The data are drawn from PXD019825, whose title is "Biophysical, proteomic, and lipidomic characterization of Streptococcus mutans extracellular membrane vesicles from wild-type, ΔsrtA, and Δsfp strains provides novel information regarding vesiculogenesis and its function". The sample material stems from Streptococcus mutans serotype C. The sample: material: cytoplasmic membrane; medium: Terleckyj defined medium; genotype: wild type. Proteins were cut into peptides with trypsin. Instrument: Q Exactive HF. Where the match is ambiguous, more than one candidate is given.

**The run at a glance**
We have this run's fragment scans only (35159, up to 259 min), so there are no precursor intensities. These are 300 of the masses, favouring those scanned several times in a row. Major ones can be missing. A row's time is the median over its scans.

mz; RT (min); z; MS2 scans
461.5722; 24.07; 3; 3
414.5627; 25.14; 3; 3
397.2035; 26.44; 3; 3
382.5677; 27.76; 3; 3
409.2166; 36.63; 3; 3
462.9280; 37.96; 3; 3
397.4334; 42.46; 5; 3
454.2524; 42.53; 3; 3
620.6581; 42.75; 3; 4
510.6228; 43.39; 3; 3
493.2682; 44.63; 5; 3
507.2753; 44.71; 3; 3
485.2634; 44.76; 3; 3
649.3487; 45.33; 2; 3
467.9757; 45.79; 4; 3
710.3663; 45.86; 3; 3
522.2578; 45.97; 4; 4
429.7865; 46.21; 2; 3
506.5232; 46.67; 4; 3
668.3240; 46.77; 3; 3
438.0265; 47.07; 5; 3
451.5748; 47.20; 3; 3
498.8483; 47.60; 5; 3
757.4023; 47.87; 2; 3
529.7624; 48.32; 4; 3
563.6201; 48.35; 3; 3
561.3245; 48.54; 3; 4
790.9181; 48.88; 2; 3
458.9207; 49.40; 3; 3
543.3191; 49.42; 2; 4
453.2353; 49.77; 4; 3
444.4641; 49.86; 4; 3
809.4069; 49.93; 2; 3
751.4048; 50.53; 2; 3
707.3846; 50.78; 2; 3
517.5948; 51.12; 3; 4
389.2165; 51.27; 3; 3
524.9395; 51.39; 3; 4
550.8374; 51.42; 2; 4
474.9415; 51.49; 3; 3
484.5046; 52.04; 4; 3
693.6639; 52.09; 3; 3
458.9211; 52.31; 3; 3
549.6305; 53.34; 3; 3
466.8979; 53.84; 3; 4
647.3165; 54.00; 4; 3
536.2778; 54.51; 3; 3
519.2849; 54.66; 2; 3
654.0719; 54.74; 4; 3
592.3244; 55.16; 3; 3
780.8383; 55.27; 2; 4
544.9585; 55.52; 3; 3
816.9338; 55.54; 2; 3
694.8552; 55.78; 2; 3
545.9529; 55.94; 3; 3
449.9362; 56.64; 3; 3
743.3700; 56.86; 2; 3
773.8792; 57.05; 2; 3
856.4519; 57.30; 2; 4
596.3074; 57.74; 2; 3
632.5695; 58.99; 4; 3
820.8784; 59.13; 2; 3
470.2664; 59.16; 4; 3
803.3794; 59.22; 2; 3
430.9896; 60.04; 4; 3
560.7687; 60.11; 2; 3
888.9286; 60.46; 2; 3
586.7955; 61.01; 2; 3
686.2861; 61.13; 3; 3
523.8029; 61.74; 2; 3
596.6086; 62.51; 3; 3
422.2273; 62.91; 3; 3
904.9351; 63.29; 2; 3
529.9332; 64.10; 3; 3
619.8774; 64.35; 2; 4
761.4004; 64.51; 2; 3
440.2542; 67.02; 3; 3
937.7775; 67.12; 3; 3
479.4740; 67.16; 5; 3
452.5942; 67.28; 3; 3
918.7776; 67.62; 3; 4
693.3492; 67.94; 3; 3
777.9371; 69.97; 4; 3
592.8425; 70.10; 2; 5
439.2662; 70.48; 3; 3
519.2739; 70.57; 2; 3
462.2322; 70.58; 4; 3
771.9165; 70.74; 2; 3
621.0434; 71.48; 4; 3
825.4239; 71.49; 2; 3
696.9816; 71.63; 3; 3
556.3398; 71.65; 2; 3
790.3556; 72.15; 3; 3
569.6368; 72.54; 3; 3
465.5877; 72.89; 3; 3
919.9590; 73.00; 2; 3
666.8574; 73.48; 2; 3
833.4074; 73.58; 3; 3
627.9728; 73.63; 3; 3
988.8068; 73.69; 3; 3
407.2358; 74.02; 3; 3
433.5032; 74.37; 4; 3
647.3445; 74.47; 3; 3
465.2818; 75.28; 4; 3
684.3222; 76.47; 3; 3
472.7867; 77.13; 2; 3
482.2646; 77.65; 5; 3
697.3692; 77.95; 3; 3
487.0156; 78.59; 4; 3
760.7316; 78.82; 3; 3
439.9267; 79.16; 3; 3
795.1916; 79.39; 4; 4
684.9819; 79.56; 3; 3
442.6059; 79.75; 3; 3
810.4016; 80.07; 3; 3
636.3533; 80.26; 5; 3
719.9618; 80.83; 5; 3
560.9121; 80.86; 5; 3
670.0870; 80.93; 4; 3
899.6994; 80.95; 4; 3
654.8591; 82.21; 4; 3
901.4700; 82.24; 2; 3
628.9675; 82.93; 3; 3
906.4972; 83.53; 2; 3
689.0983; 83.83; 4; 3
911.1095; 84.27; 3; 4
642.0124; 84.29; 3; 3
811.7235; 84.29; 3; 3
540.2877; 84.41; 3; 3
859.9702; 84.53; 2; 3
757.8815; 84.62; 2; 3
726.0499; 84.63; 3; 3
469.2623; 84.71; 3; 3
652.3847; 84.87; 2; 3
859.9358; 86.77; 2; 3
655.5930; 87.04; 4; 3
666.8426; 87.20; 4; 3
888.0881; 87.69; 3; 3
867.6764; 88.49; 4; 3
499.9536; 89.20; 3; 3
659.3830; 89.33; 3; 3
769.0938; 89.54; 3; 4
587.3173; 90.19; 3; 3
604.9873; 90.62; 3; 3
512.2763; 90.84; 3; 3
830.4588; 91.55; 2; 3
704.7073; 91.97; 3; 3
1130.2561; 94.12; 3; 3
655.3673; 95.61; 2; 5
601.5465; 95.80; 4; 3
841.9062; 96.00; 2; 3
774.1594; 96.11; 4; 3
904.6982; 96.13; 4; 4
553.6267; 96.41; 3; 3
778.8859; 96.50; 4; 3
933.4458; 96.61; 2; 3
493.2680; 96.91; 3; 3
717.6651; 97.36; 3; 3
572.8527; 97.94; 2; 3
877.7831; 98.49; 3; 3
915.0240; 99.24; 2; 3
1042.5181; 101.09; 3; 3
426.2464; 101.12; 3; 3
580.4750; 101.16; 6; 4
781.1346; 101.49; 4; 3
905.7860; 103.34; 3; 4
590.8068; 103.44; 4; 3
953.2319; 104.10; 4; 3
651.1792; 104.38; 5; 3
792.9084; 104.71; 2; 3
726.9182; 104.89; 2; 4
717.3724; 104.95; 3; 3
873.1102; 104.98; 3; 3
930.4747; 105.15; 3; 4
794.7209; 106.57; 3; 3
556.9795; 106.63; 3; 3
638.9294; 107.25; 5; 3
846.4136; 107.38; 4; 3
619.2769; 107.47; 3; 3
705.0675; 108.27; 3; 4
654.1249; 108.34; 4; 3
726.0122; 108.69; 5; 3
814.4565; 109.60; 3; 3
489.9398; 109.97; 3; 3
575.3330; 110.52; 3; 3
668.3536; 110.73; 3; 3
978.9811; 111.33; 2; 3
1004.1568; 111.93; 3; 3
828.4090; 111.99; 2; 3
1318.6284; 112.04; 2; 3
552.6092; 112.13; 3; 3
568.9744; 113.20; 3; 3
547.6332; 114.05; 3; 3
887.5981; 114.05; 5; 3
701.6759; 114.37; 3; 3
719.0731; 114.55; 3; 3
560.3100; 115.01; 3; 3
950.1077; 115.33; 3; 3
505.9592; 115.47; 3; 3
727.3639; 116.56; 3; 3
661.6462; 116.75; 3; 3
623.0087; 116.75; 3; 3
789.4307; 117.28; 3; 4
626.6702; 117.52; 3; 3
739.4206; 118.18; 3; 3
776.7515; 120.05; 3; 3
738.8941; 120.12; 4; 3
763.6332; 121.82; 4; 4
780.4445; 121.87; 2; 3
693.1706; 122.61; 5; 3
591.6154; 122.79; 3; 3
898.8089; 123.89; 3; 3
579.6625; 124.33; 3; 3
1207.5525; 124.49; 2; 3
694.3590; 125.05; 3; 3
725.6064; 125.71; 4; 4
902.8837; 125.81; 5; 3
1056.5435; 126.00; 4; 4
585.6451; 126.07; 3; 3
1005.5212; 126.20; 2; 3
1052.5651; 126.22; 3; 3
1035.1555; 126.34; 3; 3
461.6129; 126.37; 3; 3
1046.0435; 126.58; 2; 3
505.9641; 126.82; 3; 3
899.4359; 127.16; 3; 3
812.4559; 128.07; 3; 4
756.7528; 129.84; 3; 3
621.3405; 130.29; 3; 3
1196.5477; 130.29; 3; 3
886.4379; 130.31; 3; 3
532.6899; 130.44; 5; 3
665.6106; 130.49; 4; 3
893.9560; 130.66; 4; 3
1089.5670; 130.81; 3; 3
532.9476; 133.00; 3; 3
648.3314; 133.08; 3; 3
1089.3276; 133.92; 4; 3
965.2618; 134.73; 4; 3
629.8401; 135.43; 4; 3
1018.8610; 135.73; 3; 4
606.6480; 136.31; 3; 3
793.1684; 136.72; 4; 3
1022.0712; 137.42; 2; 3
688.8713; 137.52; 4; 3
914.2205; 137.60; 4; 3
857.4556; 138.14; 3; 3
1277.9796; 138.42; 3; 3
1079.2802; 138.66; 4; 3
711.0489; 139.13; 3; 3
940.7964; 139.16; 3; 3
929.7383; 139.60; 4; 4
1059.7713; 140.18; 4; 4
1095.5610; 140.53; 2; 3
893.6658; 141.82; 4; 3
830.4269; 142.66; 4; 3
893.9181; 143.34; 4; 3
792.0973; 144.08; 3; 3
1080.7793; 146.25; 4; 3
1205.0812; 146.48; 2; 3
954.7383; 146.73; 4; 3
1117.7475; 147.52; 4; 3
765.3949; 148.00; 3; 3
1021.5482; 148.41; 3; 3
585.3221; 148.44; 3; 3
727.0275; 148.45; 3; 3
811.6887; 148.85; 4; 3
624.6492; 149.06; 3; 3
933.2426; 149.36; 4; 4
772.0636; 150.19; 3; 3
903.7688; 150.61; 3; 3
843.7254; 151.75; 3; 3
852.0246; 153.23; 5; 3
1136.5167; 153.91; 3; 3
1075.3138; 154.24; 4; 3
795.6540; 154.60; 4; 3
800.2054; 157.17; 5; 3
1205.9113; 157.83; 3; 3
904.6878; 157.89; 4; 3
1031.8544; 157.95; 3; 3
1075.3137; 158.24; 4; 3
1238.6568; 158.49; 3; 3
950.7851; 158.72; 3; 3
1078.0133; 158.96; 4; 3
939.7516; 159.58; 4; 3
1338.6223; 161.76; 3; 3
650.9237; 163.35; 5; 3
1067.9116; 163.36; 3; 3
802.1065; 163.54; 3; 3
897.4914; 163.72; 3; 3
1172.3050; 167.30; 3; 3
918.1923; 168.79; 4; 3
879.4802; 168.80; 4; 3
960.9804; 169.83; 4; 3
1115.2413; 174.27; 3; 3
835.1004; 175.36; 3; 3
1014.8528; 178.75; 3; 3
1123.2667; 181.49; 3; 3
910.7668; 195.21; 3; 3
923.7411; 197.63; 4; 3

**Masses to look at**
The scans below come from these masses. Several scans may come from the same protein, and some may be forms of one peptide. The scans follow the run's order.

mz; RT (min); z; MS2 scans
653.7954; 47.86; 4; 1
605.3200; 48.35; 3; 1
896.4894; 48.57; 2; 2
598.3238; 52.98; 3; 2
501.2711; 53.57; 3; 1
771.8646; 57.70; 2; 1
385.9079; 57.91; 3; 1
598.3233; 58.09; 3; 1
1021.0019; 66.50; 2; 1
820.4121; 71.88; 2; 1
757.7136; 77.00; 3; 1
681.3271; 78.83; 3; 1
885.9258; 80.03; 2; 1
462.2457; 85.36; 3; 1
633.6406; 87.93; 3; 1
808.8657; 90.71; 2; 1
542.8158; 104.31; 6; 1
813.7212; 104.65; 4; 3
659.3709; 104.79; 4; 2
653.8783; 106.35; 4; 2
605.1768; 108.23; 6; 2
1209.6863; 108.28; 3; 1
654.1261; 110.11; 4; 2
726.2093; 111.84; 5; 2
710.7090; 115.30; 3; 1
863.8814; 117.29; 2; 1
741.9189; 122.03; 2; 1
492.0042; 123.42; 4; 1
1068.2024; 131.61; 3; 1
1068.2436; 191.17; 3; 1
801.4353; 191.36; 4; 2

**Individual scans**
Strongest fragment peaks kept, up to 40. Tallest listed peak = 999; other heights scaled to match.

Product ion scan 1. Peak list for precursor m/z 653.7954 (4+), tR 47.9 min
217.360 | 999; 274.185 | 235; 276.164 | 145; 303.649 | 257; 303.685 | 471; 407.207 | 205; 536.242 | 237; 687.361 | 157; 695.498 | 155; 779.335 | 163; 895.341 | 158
Peaks accounted for:
276.164	y2
407.207	y3
536.242	y4
779.335	y6
Peptide candidates:
1. MSNKPWEEKVTDATTDNEEMTR	0.60

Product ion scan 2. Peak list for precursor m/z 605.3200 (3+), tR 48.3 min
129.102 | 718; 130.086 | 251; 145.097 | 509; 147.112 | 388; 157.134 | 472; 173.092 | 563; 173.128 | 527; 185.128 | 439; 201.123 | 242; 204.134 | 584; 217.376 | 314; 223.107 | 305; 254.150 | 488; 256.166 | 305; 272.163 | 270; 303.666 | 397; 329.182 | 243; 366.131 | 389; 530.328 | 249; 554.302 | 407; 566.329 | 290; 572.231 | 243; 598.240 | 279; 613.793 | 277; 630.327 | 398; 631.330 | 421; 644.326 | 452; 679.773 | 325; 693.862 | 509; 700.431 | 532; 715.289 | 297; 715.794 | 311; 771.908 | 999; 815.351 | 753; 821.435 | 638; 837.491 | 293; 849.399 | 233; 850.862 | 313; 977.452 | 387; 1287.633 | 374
Peaks accounted for:
147.112	y1
204.134	y2
530.328	y5
700.431	y7
837.491	y8
1287.633	y12
644.326	y12^2
693.862	y13^2
771.908	y15^2
821.435	y16^2
173.092	b2
272.163	b3
329.182	b4
849.399	b9
977.452	b10
129.102	y1-18
130.086	y1-17
254.150	b3-18
566.329	b7-18
145.097	a2
173.128	internal-TV-28
201.123	internal-TV
256.166	internal-VGV
Peptide candidates:
1. ATVGVVGNEQHGLVNLGK with a sodium ion in place of a proton (+21.982 Da) (unlocalised)	0.90

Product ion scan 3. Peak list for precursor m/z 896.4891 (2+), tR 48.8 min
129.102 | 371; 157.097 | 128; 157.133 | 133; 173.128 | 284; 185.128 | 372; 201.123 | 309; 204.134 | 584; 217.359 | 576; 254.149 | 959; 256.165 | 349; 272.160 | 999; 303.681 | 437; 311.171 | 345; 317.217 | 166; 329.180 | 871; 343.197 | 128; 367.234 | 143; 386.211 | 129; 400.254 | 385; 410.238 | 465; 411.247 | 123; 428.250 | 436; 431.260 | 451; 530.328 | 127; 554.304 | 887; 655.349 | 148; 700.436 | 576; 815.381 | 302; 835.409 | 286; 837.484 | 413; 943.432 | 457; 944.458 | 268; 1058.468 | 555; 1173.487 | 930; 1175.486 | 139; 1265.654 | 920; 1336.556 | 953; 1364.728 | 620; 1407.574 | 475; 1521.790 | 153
Compared with scan 2, the neutral mass is about 21.97 Da lighter. Shared peaks include scan 2's b3, b4, y2, y5, y7 and y8. Shifted by that mass: scan 2's y12 to 1265.654.
Peaks accounted for:
204.134	y2
317.217	y3
431.260	y4
530.328	y5
700.436	y7
837.484	y8
1265.654	y12
1364.728	y13
272.160	b3
329.180	b4
428.250	b5
129.102	y1-18
254.149	b3-18
311.171	b4-18
410.238	b5-18
400.254	a5
157.097	internal-VG
173.128	internal-TV-28
201.123	internal-TV
256.165	internal-VGV
Peptide candidates:
1. ATVGVVGNEQHGLVNLGK	0.99
Likely interfering peptide: LASLAYDDQC(+57.02)TPANPR [z=2] - b2 185.128, y3 386.211, y5 554.304, y6 655.349, y7 815.381, y9 1058.468, y10 1173.487, y11 1336.556

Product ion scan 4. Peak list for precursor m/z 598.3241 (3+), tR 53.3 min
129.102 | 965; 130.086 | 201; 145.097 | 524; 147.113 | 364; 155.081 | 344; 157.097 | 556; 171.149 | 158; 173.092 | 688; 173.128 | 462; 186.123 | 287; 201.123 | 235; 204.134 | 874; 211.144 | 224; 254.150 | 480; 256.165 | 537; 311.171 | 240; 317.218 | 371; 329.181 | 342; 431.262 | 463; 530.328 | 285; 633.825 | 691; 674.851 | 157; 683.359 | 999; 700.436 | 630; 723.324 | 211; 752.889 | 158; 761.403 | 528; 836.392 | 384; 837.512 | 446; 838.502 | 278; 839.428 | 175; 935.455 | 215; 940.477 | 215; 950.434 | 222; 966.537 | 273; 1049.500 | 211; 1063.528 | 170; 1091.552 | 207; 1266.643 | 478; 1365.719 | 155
Against scan 3, this peptide measures about 0.99 Da heavier. The peaks in common include that scan's b4, y2, y3, y4, y5 and y7. Moved by the same mass: that scan's y12 to 1266.643, y13 to 1365.719.
Peaks accounted for:
147.113	y1
204.134	y2
317.218	y3
431.262	y4
530.328	y5
700.436	y7
966.537	y9
1266.643	y12
633.825	y12^2
1365.719	y13
683.359	y13^2
761.403	y15^2
173.092	b2
329.181	b4
129.102	y1-18
130.086	y1-17
186.123	y2-18
674.851	y13-17^2
752.889	y15-17^2
155.081	b2-18
254.150	b3-18
311.171	b4-18
145.097	a2
157.097	internal-VG
173.128	internal-TV-28
201.123	internal-TV
256.165	internal-VGV
Peptide candidates:
1. ATVGVVGNEQ(+0.98)HGLVNLGK	0.80
2. ATVGVVGN(+0.98)EQHGLVNLGK	0.15
The peaks do not settle the modification site.

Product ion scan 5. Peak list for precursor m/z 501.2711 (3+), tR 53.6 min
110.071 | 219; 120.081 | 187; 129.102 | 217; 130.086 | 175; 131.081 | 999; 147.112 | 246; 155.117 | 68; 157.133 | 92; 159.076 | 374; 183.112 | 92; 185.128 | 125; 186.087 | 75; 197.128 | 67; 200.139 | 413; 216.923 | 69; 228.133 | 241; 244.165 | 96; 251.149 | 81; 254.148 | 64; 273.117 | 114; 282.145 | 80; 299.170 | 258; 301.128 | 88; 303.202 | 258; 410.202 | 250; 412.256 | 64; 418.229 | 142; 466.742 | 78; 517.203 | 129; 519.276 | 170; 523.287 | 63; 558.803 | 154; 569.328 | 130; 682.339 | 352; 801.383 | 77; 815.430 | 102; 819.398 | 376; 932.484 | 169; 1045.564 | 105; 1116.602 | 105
Peaks accounted for:
147.112	y1
303.202	y3
418.229	y4
519.276	y5
682.339	y6
819.398	y7
410.202	y7^2
932.484	y8
466.742	y8^2
1045.564	y9
523.287	y9^2
1116.602	y10
558.803	y10^2
159.076	b2
273.117	b3
129.102	y1-18
130.086	y1-17
801.383	y7-18
131.081	a2
157.133	internal-IA-28
185.128	internal-IA
186.087	internal-AN
200.139	internal-NI-28
228.133	internal-NI
251.149	internal-IH
299.170	internal-ANI
301.128	internal-HY
412.256	internal-NIAL
517.203	internal-HYTD
110.071	imm H
Peptide candidates:
1. SANIALIHYTDGVK	0.99

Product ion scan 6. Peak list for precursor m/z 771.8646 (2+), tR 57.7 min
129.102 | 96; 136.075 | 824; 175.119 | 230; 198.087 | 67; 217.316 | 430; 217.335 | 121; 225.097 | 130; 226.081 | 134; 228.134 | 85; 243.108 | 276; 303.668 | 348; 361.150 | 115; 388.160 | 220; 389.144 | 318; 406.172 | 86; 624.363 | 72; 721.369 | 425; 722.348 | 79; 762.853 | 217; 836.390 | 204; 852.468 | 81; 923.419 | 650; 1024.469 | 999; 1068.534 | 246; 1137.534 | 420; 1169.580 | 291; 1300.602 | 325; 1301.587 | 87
Peaks accounted for:
175.119	y1
721.369	y6
836.390	y7
1024.469	y9
1300.602	y11
243.108	b2
406.172	b3
923.419	b8
225.097	b2-18
226.081	b2-17
388.160	b3-18
389.144	b3-17
762.853	p-18^2
136.075	imm Y
Peptide candidates:
1. QNYLTSDTNSLMR	0.99

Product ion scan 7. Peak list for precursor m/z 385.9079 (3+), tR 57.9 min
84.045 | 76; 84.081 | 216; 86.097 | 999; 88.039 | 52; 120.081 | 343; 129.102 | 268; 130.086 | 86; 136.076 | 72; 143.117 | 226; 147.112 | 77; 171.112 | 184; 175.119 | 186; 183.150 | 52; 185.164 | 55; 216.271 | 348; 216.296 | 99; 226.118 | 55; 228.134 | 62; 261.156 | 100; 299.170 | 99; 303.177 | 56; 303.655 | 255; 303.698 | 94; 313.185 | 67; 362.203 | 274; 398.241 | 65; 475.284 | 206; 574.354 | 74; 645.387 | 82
Peaks accounted for:
147.112	y1
261.156	y2
362.203	y3
475.284	y4
574.354	y5
645.387	y6
171.112	b2
398.241	b5
129.102	y1-18
130.086	y1-17
143.117	a2
228.134	internal-VAG
299.170	internal-AVAG
313.185	internal-AGIA
84.081	imm K-17
86.097	imm L/I
Peptide candidates:
1. VAVAGIAVITNK	0.99

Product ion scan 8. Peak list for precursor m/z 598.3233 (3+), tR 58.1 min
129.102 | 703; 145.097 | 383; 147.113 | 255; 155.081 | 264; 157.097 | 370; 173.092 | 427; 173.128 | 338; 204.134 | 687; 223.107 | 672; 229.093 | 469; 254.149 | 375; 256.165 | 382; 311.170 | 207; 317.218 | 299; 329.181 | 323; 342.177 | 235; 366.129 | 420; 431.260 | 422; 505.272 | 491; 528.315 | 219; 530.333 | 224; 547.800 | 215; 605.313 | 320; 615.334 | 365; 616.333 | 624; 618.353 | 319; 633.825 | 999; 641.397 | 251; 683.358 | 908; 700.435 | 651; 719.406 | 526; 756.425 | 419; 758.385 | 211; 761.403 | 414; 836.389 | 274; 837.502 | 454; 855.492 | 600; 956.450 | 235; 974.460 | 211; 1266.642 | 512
Relative to scan 3, the neutral mass is about 0.98 Da heavier. The peaks in common include scan 3's b4, y2, y3, y4, y5 and y7. Shifted by that mass: scan 3's y12 to 1266.642.
Peaks accounted for:
147.113	y1
204.134	y2
317.218	y3
431.260	y4
530.333	y5
700.435	y7
547.800	y10^2
605.313	y11^2
1266.642	y12
633.825	y12^2
683.358	y13^2
761.403	y15^2
173.092	b2
329.181	b4
129.102	y1-18
155.081	b2-18
254.149	b3-18
311.170	b4-18
145.097	a2
157.097	internal-VG
256.165	internal-VGV
Peptide candidates:
1. ATVGVVGN(+0.98)EQHGLVNLGK	0.95

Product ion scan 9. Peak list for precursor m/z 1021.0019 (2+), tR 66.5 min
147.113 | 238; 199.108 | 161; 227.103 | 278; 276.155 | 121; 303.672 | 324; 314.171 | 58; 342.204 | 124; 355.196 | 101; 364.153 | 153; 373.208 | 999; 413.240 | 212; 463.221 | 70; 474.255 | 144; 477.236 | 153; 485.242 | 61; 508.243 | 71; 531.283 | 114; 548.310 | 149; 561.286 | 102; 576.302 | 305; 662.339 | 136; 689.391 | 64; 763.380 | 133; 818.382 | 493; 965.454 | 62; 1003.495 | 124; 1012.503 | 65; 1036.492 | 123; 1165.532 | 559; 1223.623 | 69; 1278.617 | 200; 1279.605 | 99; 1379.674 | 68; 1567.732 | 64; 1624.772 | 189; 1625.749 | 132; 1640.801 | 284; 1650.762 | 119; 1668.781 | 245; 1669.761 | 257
Peaks accounted for:
147.113	y1
276.155	y2
373.208	y3
474.255	y4
561.286	y5
662.339	y6
763.380	y7
1223.623	y11
818.382	b7
965.454	b8
1036.492	b9
1165.532	b10
1278.617	b11
1379.674	b12
1567.732	b14
1668.781	b15
355.196	y3-18
1650.762	b15-18
1640.801	a15
1012.503	p-17^2
199.108	internal-TP
227.103	internal-PE
314.171	internal-AEI
463.221	internal-SLDF
Peptide candidates:
1. RNMTSLDFAEITTSTPEK	0.99

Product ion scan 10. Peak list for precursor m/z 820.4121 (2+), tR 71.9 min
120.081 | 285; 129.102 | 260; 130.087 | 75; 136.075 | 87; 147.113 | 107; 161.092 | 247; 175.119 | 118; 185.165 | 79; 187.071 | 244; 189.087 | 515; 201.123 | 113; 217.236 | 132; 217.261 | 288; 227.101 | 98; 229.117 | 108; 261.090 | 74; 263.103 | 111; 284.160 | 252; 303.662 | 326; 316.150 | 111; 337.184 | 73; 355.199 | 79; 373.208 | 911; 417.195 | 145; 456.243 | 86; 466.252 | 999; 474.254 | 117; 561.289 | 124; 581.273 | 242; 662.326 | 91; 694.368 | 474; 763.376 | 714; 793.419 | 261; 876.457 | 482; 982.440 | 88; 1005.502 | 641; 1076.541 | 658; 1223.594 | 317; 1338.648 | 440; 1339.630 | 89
Against scan 9, this peptide measures about 401.18 Da lighter. Shared peaks include scan 9's y1, y3, y4, y5, y6 and y7. Moved by the same mass: scan 9's b7 to 417.195 (b4 here).
Peaks accounted for:
147.113	y1
373.208	y3
474.254	y4
561.289	y5
662.326	y6
763.376	y7
876.457	y8
1005.502	y9
1076.541	y10
1223.594	y11
1338.648	y12
189.087	b2
417.195	b4
129.102	y1-18
130.087	y1-17
355.199	y3-18
456.243	y4-18
284.160	b3-18
161.092	a2
201.123	internal-SL
227.101	internal-PE
229.117	internal-LD
263.103	internal-DF
316.150	internal-SLD
120.081	imm F
Peptide candidates:
1. TSLDFAEITTSTPEK	0.99

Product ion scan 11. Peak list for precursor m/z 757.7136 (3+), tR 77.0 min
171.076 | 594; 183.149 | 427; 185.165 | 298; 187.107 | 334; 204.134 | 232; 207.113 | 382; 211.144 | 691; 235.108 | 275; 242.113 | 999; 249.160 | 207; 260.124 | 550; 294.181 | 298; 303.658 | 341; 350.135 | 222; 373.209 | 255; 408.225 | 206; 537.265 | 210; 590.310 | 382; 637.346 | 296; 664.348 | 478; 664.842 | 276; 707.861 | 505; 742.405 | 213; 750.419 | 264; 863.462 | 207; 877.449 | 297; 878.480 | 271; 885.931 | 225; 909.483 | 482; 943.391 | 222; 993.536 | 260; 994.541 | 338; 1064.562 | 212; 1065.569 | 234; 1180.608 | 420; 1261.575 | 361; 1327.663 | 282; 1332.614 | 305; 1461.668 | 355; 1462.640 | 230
Peaks accounted for:
204.134	y2
1261.575	y12
1332.614	y13
1461.668	y14
885.931	y17^2
260.124	b3
373.209	b4
187.107	y2-17
171.076	b2-18
242.113	b3-18
993.536	b10-17
Peptide candidates:
1. STALQPLVEASSDEFGHANIGK	0.90

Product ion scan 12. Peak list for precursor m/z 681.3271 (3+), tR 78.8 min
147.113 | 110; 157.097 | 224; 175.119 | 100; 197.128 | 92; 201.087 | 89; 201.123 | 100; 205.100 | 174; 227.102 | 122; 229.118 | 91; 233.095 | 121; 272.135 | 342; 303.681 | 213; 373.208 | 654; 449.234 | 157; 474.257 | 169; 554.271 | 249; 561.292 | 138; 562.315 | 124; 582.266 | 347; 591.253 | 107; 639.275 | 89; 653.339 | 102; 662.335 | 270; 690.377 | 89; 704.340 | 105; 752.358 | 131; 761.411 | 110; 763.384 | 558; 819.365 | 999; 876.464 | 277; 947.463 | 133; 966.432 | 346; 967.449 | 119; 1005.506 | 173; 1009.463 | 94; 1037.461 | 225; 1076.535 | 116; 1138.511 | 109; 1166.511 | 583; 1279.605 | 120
Against scan 9, the neutral mass is about 0.97 Da heavier. The peaks in common include that scan's y1, y3, y4, y5, y6 and y7. Moved by the same mass: scan 9's b7 to 819.365, b8 to 966.432, b9 to 1037.461, b10 to 1166.511, b11 to 1279.605.
Peaks accounted for:
147.113	y1
373.208	y3
474.257	y4
561.292	y5
662.335	y6
763.384	y7
876.464	y8
1005.506	y9
1076.535	y10
272.135	b2
591.253	b5
704.340	b6
819.365	b7
966.432	b8
1037.461	b9
1166.511	b10
1279.605	b11
229.118	y4-17^2
1138.511	a10
201.087	internal-AE
201.123	internal-SL
205.100	internal-MT-28
227.102	internal-PE
233.095	internal-MT
Peptide candidates:
1. RN(+0.98)MTSLDFAEITTSTPEK	0.98

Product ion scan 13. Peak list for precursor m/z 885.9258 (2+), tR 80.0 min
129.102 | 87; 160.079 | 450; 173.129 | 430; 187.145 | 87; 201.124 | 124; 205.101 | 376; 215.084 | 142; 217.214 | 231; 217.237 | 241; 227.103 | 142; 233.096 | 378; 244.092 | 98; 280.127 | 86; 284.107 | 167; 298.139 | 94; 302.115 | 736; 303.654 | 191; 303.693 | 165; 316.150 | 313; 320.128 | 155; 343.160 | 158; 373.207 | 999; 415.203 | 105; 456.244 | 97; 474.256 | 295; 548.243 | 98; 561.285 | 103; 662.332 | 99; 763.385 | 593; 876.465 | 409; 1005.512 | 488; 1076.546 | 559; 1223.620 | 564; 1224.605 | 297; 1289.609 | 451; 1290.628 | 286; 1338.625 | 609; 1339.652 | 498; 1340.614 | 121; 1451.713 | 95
Against scan 10, the neutral mass is about 131.03 Da heavier. The peaks in common include scan 10's y5, y6, y7, y8, y9, y10, y11 and y12.
Peaks accounted for:
373.207	y3
474.256	y4
561.285	y5
662.332	y6
763.385	y7
876.465	y8
1005.512	y9
1076.546	y10
1223.620	y11
1338.625	y12
1451.713	y13
233.096	b2
320.128	b3
548.243	b5
129.102	y1-18
456.244	y4-18
215.084	b2-18
302.115	b3-18
415.203	b4-18
205.101	a2
173.129	internal-SL-28
201.124	internal-SL
227.103	internal-PE
298.139	internal-SLD-18
316.150	internal-SLD
Peptide candidates:
1. MTSLDFAEITTSTPEK	0.99

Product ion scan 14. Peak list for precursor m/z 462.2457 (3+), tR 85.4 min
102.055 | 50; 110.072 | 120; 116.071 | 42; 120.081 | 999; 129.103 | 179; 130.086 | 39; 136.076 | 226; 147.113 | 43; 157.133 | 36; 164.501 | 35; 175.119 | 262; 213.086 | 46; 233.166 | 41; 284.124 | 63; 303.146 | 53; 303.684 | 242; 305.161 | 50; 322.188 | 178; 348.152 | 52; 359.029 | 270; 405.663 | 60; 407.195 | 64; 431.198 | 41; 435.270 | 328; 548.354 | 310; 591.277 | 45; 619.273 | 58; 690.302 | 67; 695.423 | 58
Peaks accounted for:
175.119	y1
322.188	y2
435.270	y3
548.354	y4
695.423	y5
407.195	b3
619.273	b5
690.302	b6
305.161	y2-17
591.277	a5
213.086	internal-PD
284.124	internal-PDA
120.081	imm F
136.076	imm Y
Peptide candidates:
1. KDYPDAFLLFR	0.99

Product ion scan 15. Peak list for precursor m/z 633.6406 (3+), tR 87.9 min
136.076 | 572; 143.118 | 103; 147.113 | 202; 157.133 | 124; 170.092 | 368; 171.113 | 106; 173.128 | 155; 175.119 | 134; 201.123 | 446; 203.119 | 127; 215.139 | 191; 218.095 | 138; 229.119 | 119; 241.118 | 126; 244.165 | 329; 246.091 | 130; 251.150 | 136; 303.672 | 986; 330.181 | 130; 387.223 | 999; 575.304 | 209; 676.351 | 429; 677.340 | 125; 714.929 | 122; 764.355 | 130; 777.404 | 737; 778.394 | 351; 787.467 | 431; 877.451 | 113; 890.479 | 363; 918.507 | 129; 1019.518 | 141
Peaks accounted for:
147.113	y1
387.223	y3
575.304	y5
676.351	y6
777.404	y7
890.479	y8
1019.518	y9
246.091	b2
218.095	a2
Peptide candidates:
1. NMTSLDFAEITTSTPE(+14.02)K	0.85

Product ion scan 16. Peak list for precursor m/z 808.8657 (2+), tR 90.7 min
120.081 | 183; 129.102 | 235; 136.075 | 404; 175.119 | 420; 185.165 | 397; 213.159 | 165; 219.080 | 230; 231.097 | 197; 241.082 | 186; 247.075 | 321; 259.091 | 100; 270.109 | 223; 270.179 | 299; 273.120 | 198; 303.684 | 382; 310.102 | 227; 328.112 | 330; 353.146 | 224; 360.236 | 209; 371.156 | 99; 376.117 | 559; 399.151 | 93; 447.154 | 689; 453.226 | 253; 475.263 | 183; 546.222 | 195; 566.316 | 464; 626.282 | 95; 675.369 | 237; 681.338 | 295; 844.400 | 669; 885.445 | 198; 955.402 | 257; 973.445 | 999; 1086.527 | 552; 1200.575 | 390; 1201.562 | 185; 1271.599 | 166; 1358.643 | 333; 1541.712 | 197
Peaks accounted for:
175.119	y1
453.226	y3
566.316	y4
681.338	y5
844.400	y6
973.445	y7
1086.527	y8
1200.575	y9
1271.599	y10
1358.643	y11
259.091	b2
241.082	b2-18
328.112	b3-18
399.151	b4-18
626.282	b6-18
231.097	a2
273.120	internal-SAN
120.081	imm F
136.075	imm Y
Peptide candidates:
1. EESANLEYDIFMR	0.99

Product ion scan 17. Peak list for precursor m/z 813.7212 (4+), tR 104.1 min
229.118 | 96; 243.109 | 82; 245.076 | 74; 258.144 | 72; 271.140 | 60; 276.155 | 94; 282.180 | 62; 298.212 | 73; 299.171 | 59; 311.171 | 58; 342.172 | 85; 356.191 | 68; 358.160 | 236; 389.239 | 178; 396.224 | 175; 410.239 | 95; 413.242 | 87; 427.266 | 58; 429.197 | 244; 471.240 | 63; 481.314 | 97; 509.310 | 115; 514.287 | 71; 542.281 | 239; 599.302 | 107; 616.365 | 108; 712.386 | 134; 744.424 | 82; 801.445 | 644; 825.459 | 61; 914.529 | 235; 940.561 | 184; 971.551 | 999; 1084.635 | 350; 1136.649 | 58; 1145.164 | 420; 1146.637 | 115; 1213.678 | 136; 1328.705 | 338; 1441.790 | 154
Peaks accounted for:
940.561	y9
1145.164	y21^2
271.140	b3
971.551	b19^2
1136.649	y21-17^2
243.109	internal-GNA
258.144	internal-VGT
282.180	internal-ALP
299.171	internal-NAL
356.191	internal-GNAL
396.224	internal-NALP
509.310	internal-PLANI
Peptide candidates:
1. VGNALPLANIPVGTFIHNIELKPGKGAELIR	0.60

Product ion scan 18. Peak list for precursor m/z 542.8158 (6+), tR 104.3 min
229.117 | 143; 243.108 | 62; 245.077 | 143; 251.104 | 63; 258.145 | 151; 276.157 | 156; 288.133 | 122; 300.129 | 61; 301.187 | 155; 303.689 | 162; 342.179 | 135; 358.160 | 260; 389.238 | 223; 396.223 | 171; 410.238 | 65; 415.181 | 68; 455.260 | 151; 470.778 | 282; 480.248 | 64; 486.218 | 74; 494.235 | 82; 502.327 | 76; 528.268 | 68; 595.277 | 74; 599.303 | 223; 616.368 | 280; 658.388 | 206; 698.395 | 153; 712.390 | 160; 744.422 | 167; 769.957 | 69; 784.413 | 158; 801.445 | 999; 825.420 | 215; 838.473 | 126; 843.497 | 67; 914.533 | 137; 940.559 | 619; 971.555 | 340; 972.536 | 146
Peaks accounted for:
301.187	y5^2
658.388	y6
843.497	y8
940.559	y9
470.778	y9^2
698.395	y19^3
342.179	b4
455.260	b5
971.555	b19^2
243.108	internal-GNA
258.145	internal-VGT
396.223	internal-NALP
494.235	internal-HNIE
Peptide candidates:
1. VGNALPLANIPVGTFIHNIELKPGKGAELIR	0.90
Likely interfering peptide: AIIDELGLGQNILEK [z=3] - y2 276.157, y3 389.238, y4 502.327, y5 616.368, b7 712.390, y6 744.422, y7 801.445, y8 914.533

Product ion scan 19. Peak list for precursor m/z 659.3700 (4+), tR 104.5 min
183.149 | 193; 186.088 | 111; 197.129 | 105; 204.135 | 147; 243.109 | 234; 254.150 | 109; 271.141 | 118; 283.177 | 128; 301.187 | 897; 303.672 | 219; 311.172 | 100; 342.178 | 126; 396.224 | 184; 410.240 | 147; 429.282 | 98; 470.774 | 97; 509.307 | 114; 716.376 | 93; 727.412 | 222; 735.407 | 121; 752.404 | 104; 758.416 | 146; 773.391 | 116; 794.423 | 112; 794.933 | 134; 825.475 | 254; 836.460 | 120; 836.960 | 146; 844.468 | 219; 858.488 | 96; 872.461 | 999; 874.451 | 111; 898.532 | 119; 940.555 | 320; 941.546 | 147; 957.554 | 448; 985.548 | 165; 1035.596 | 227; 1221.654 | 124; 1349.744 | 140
Peaks accounted for: no ion series assigned
Peptide candidates: no reliable match

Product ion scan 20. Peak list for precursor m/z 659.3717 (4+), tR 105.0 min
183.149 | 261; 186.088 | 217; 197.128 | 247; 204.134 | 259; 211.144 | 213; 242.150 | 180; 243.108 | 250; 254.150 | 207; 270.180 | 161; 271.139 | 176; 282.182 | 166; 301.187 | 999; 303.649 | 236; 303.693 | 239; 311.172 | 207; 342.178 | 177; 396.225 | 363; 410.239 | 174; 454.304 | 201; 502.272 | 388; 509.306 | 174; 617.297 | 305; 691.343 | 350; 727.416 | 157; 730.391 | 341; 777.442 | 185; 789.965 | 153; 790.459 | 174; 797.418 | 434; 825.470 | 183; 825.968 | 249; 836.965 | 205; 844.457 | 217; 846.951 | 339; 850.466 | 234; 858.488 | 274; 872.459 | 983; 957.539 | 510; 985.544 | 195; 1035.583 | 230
Peaks accounted for: no ion series assigned
Peptide candidates: unknown

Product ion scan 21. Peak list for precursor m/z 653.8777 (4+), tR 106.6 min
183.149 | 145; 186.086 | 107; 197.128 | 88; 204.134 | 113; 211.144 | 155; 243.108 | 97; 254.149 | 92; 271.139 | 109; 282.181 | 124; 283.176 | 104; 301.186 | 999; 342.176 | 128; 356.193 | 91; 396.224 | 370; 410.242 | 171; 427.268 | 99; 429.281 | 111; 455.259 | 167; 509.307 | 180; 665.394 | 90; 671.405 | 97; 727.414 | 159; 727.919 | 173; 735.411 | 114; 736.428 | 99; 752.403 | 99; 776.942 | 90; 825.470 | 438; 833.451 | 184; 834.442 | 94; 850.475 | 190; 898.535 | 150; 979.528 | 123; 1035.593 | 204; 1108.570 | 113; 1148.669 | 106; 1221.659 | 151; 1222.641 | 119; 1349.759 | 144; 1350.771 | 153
Relative to scan 18, the neutral mass is about 639.37 Da lighter. The peaks in common include that scan's b4 and b5. Shifted by that mass: that scan's y8 to 204.134 (y2 here), y9 to 301.186 (y3 here).
Peaks accounted for:
204.134	y2
301.186	y3
429.281	y4
671.405	y6
898.535	y8
1035.593	y9
1148.669	y10
727.414	y13^2
776.942	y14^2
825.470	y15^2
271.139	b3
342.176	b4
455.259	b5
665.394	b7
736.428	b8
850.475	b9
283.176	y3-18
833.451	b9-17
427.268	a5
183.149	internal-LP-28
186.086	internal-NA
197.128	internal-PV
211.144	internal-LP
243.108	internal-GNA
254.149	internal-PVG
282.181	internal-ALP
356.193	internal-GNAL
396.224	internal-NALP
509.307	internal-PLANI
727.919	y13^2+i
Peptide candidates:
1. VGNALPLANIPVGTFIHNIELKPGK	0.99

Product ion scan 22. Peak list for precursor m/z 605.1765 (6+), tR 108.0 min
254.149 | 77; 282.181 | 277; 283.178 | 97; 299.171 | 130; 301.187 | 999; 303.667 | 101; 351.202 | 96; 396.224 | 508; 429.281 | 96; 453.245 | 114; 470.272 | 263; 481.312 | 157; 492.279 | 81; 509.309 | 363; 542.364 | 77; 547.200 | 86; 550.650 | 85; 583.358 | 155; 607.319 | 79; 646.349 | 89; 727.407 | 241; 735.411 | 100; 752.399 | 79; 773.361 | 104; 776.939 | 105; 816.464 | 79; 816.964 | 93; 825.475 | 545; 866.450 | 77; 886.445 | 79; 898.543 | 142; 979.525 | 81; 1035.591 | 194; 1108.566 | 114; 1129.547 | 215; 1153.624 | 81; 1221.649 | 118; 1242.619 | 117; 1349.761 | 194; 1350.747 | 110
Relative to scan 21, the neutral mass is about 1013.53 Da heavier. Recurring here: that scan's y3, y4, y8, y9, y13^2, y14^2 and y15^2.
Peaks accounted for:
301.187	y3
429.281	y4
542.364	y5
898.543	y8
1035.591	y9
727.407	y13^2
776.939	y14^2
825.475	y15^2
550.650	y15^3
773.361	b8
886.445	b9
283.178	y3-18
816.464	y15-18^2
816.964	y15-17^2
1153.624	b12-17
254.149	internal-PVG
282.181	internal-ALP
299.171	internal-NAL
396.224	internal-NALP
509.309	internal-PLANI
Peptide candidates:
1. IISGSEADIKVGNALPLANIPVGTFIHNIELKPGK	0.90

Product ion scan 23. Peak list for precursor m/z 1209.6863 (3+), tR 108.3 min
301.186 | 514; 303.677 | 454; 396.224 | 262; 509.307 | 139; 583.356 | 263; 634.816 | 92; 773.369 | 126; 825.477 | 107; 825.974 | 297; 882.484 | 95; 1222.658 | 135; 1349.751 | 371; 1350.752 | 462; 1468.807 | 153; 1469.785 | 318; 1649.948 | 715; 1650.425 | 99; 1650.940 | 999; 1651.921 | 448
Peaks accounted for:
301.186	y3
1649.948	y15
825.477	y15^2
773.369	b8
1468.807	b15
396.224	internal-NALP
509.307	internal-PLANI
825.974	y15^2+i
1650.940	y15+i
Peptide candidates:
1. IISGSEADIKVGNALPLANIPVGTFIHNIELKPGK via the M+1 peak	0.55

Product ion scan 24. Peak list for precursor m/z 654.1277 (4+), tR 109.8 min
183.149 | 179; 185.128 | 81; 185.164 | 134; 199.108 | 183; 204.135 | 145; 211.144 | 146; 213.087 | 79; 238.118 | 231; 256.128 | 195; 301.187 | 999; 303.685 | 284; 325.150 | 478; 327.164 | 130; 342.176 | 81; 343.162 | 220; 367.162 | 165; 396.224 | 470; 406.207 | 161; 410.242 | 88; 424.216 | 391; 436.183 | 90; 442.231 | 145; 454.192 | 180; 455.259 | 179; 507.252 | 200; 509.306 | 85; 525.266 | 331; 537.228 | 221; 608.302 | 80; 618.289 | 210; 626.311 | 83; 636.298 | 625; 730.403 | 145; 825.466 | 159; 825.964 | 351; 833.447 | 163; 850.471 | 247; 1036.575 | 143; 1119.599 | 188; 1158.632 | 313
Relative to scan 21, the neutral mass is about 1.00 Da heavier. Recurring here: that scan's b4, b5, b9, y2 and y3. Shifted by that mass, divided by the ion's charge: that scan's y9 to 1036.575, y15^2 to 825.964.
Peaks accounted for:
204.135	y2
301.187	y3
1036.575	y9
825.964	y15^2
342.176	b4
455.259	b5
850.471	b9
325.150	b4-17
833.447	b9-17
396.224	internal-NALP
509.306	internal-PLANI
Peptide candidates:
1. VGNALPLANIPVGTFIHN(+0.98)IELKPGK	0.75
2. VGNALPLANIPVGTFIHNIELKPGK via the M+1 peak	0.05
Deamidation and a 13C precursor both add about 1 Da.

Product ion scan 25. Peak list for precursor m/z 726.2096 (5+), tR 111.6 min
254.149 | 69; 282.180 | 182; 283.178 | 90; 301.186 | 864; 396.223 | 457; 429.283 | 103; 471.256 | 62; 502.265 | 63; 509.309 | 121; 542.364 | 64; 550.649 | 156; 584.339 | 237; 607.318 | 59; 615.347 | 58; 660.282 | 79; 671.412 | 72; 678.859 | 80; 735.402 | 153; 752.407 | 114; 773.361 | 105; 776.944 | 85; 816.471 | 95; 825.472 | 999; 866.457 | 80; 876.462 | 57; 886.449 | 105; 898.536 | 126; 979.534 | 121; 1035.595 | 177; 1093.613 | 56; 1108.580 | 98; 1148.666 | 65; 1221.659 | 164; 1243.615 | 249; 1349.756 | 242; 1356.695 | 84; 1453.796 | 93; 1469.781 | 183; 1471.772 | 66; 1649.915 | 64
Compared with scan 22, this peptide measures about 1.00 Da heavier. The peaks in common include that scan's y3, y4, y5, y8, y9, y14^2, y15^2 and y15^3.
Peaks accounted for:
301.186	y3
429.283	y4
542.364	y5
671.412	y6
898.536	y8
1035.595	y9
1148.666	y10
1453.796	y13
776.944	y14^2
1649.915	y15
825.472	y15^2
550.649	y15^3
773.361	b8
886.449	b9
1356.695	b14
678.859	b14^2
1469.781	b15
735.402	b15^2
283.178	y3-18
816.471	y15-18^2
254.149	internal-PVG
282.180	internal-ALP
396.223	internal-PLAN
502.265	internal-PVGTF
509.309	internal-PLANI
615.347	internal-PVGTFI
Peptide candidates:
1. IISGSEADIKVGN(+0.98)ALPLANIPVGTFIHNIELKPGK	0.85

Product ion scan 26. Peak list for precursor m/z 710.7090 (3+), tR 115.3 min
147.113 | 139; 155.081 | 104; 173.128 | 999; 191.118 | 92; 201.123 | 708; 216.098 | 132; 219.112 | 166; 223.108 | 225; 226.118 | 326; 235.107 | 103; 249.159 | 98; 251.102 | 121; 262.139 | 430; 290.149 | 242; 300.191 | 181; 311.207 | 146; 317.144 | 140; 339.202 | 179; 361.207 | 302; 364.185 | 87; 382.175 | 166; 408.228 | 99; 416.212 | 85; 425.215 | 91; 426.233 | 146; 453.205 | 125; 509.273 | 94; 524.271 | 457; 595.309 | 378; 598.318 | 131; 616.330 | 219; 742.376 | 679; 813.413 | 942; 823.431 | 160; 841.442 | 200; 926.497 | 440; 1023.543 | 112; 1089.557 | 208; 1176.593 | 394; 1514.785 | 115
Peaks accounted for:
147.113	y1
262.139	y2
361.207	y3
524.271	y4
595.309	y5
742.376	y6
813.413	y7
926.497	y8
1089.557	y9
1176.593	y10
1514.785	y14
201.123	b2
300.191	b3
616.330	b6
841.442	b9
598.318	b6-18
823.431	b9-18
1023.543	b11-18
173.128	a2
155.081	internal-PG
191.118	internal-AF-28
216.098	internal-SQ
219.112	internal-AF
223.108	internal-SY-28
226.118	internal-PGA
235.107	internal-AY
251.102	internal-SY
290.149	internal-AFA
317.144	internal-SQT
339.202	internal-PGAI
364.185	internal-ISY
382.175	internal-FAY
416.212	internal-VSQT
426.233	internal-PGAIS
Peptide candidates:
1. SIVSQTPGAISYLAFAYVDK	0.99

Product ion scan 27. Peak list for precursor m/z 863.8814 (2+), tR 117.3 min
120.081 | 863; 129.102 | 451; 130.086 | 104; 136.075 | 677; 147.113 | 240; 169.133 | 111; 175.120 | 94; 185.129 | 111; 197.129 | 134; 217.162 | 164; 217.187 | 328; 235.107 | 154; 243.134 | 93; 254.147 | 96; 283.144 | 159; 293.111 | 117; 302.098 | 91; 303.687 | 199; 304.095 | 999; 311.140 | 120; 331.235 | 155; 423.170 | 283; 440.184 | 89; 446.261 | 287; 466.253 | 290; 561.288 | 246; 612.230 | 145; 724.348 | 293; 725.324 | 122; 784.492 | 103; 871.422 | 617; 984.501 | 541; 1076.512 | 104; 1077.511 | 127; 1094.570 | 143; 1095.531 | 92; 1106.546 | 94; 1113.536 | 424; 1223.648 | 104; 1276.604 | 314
Peaks accounted for:
147.113	y1
331.235	y3
446.261	y4
561.288	y5
724.348	y6
871.422	y7
984.501	y8
1113.536	y9
1276.604	y10
304.095	b3
129.102	y1-18
130.086	y1-17
1095.531	y9-18
185.129	internal-AI
243.134	internal-EL
283.144	internal-FY-28
293.111	internal-YE
302.098	internal-DDA
311.140	internal-FY
440.184	internal-FYE
120.081	imm F
136.075	imm Y
Peptide candidates:
1. MGDFYELFYDDAIK	0.90

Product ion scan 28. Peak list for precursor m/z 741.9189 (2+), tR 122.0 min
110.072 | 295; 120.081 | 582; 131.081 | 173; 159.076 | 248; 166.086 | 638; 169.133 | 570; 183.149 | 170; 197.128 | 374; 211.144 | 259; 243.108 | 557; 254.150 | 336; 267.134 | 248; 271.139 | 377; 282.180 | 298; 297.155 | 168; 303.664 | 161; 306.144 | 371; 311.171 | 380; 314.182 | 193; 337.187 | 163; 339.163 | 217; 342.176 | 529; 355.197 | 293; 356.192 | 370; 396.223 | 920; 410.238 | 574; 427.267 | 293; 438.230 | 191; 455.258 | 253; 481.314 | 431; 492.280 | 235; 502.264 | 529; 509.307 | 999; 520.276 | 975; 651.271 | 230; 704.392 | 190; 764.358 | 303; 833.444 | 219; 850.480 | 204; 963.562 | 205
Relative to scan 21, the neutral mass is about 1129.66 Da lighter. Shared peaks include that scan's b3, b4, b5 and b9.
Peaks accounted for:
166.086	y1
267.134	y2
520.276	y5
271.139	b3
342.176	b4
455.258	b5
850.480	b9
963.562	b10
306.144	y3-18
502.264	y5-18
438.230	b5-17
833.444	b9-17
314.182	a4
427.267	a5
243.108	internal-GNA
254.150	internal-PVG
282.180	internal-ALP
355.197	internal-PVGT
356.192	internal-GNAL
396.223	internal-NALP
509.307	internal-PLANI
120.081	imm F
Peptide candidates:
1. VGNALPLANIPVGTF	0.99

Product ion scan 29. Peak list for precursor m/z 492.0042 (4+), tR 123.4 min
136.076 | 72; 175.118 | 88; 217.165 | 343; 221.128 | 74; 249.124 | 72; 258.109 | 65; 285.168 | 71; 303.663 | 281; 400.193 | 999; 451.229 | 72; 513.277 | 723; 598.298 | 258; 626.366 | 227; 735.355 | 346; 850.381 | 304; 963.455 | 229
Peaks accounted for:
175.118	y1
451.229	y3
598.298	y4
735.355	y5
850.381	y6
285.168	b2
400.193	b3
513.277	b4
626.366	b5
221.128	internal-TF-28
249.124	internal-TF
Peptide candidates:
1. RQDIIQTFLDHFFER	0.99

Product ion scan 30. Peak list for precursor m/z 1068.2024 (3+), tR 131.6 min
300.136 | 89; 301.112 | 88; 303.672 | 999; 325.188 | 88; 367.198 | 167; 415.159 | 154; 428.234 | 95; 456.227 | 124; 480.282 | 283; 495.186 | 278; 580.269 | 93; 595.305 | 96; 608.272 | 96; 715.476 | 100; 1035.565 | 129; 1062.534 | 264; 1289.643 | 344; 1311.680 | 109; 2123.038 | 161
Peaks accounted for:
367.198	y3
480.282	y4
595.305	y5
1035.565	y9
2123.038	y18
1289.643	y23^2
301.112	b3
415.159	b4
495.186	b5-17
608.272	b6-17
1062.534	p-17^3
300.136	internal-PMA
325.188	internal-NPI
456.227	internal-PMAGV
Peptide candidates:
1. NADNPIPMAGVPYHSAQQYIDVLIDLGYK	0.90

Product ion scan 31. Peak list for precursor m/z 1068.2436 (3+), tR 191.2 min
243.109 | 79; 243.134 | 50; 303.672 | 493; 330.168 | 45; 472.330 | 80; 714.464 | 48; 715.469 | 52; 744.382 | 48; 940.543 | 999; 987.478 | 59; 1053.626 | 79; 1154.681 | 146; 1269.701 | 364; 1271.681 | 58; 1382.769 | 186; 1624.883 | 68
Peaks accounted for:
472.330	y4
714.464	y6
940.543	y8
1053.626	y9
1154.681	y10
1269.701	y11
1382.769	y12
1624.883	y14
744.382	b7-18
243.109	internal-NQ
243.134	internal-LE
Peptide candidates:
1. TILESFASSSLESLINQIDTLPELEALIR	0.90

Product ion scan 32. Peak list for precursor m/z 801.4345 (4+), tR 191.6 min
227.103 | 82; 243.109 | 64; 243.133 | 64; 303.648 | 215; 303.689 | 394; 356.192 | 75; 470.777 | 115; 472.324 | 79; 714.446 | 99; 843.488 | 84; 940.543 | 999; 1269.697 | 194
Same neutral mass as scan 31, in a different charge state and at about the same time. Shared peaks include scan 31's y4, y8 and y11.
Peaks accounted for:
472.324	y4
714.446	y6
843.488	y7
940.543	y8
470.777	y8^2
1269.697	y11
227.103	internal-PE
243.109	internal-NQ
243.133	internal-LE
356.192	internal-INQ
Peptide candidates:
1. TILESFASSSLESLINQIDTLPELEALIR	0.60

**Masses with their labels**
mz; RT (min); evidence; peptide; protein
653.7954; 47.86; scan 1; MSNKPWEEKVTDATTDNEEMTR (uncertain); LysM peptidoglycan-binding domain-containing protein (A0AAX1K4R4), if the peptide is right
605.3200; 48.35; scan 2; ATVGVVGNEQHGLVNLGK with a sodium ion in place of a proton (+21.982 Da); the site is not settled; rplB
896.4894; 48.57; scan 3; ATVGVVGNEQHGLVNLGK; rplB
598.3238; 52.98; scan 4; ATVGVVGNEQ(+0.98)HGLVNLGK (site uncertain); rplB
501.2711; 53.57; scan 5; SANIALIHYTDGVK; rplB
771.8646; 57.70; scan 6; QNYLTSDTNSLMR; DnaD domain protein (A0AAX1K375)
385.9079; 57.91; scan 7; VAVAGIAVITNK; Phosphate-binding protein (A0AAX1K3K2)
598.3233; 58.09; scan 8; ATVGVVGN(+0.98)EQHGLVNLGK; rplB
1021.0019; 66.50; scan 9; RNMTSLDFAEITTSTPEK; rplB
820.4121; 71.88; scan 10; TSLDFAEITTSTPEK; rplB
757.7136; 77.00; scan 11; STALQPLVEASSDEFGHANIGK; Phosphate-binding protein (A0AAX1K3K2)
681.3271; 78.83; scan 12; RN(+0.98)MTSLDFAEITTSTPEK; rplB
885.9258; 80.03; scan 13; MTSLDFAEITTSTPEK; rplB
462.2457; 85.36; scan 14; KDYPDAFLLFR; mutS
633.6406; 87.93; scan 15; NMTSLDFAEITTSTPE(+14.02)K; rplB
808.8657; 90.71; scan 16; EESANLEYDIFMR; mutS
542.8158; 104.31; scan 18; VGNALPLANIPVGTFIHNIELKPGKGAELIR; rplB
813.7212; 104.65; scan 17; VGNALPLANIPVGTFIHNIELKPGKGAELIR (uncertain); rplB, if the peptide is right
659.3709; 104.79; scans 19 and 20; unknown; -
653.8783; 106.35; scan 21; VGNALPLANIPVGTFIHNIELKPGK; rplB
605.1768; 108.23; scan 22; IISGSEADIKVGNALPLANIPVGTFIHNIELKPGK; rplB
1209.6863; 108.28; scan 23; IISGSEADIKVGNALPLANIPVGTFIHNIELKPGK via the M+1 peak (uncertain); rplB, if the peptide is right
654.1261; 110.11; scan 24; VGNALPLANIPVGTFIHN(+0.98)IELKPGK (uncertain); rplB, if the peptide is right
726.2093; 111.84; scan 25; IISGSEADIKVGN(+0.98)ALPLANIPVGTFIHNIELKPGK; rplB
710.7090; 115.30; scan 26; SIVSQTPGAISYLAFAYVDK; Phosphate-binding protein (A0AAX1K3K2)
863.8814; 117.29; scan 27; MGDFYELFYDDAIK; mutS
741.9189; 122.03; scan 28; VGNALPLANIPVGTF; rplB
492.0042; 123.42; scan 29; RQDIIQTFLDHFFER; mutS
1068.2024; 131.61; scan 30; NADNPIPMAGVPYHSAQQYIDVLIDLGYK; mutS
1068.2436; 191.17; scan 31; TILESFASSSLESLINQIDTLPELEALIR; mutS
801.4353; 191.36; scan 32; TILESFASSSLESLINQIDTLPELEALIR (uncertain); mutS, if the peptide is right

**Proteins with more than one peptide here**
- Scans 2, 3, 4, 5, 8, 9, 10, 12, 13, 15, 18, 21, 22, 25 and 28: 10 peptides of Large ribosomal subunit protein uL2 (rplB, A0AAX1K108). These scans cover residues 14-31, 88-101, 116-156 and 190-207 of its 277 residues. Scans 17, 23 and 24 may belong here too.
- Scans 7, 11 and 26: 3 peptides of Phosphate-binding protein (IGS65_002585, A0AAX1K3K2). These scans cover residues 37-58, 104-115 and 187-206 of its 287 residues.
- Scans 14, 16, 27, 29, 30 and 31: 6 peptides of DNA mismatch repair protein MutS (mutS, Q8DRW8). These scans cover residues 18-42, 57-85, 308-322, 367-395 and 505-517 of its 849 residues. Scan 32 may belong here too.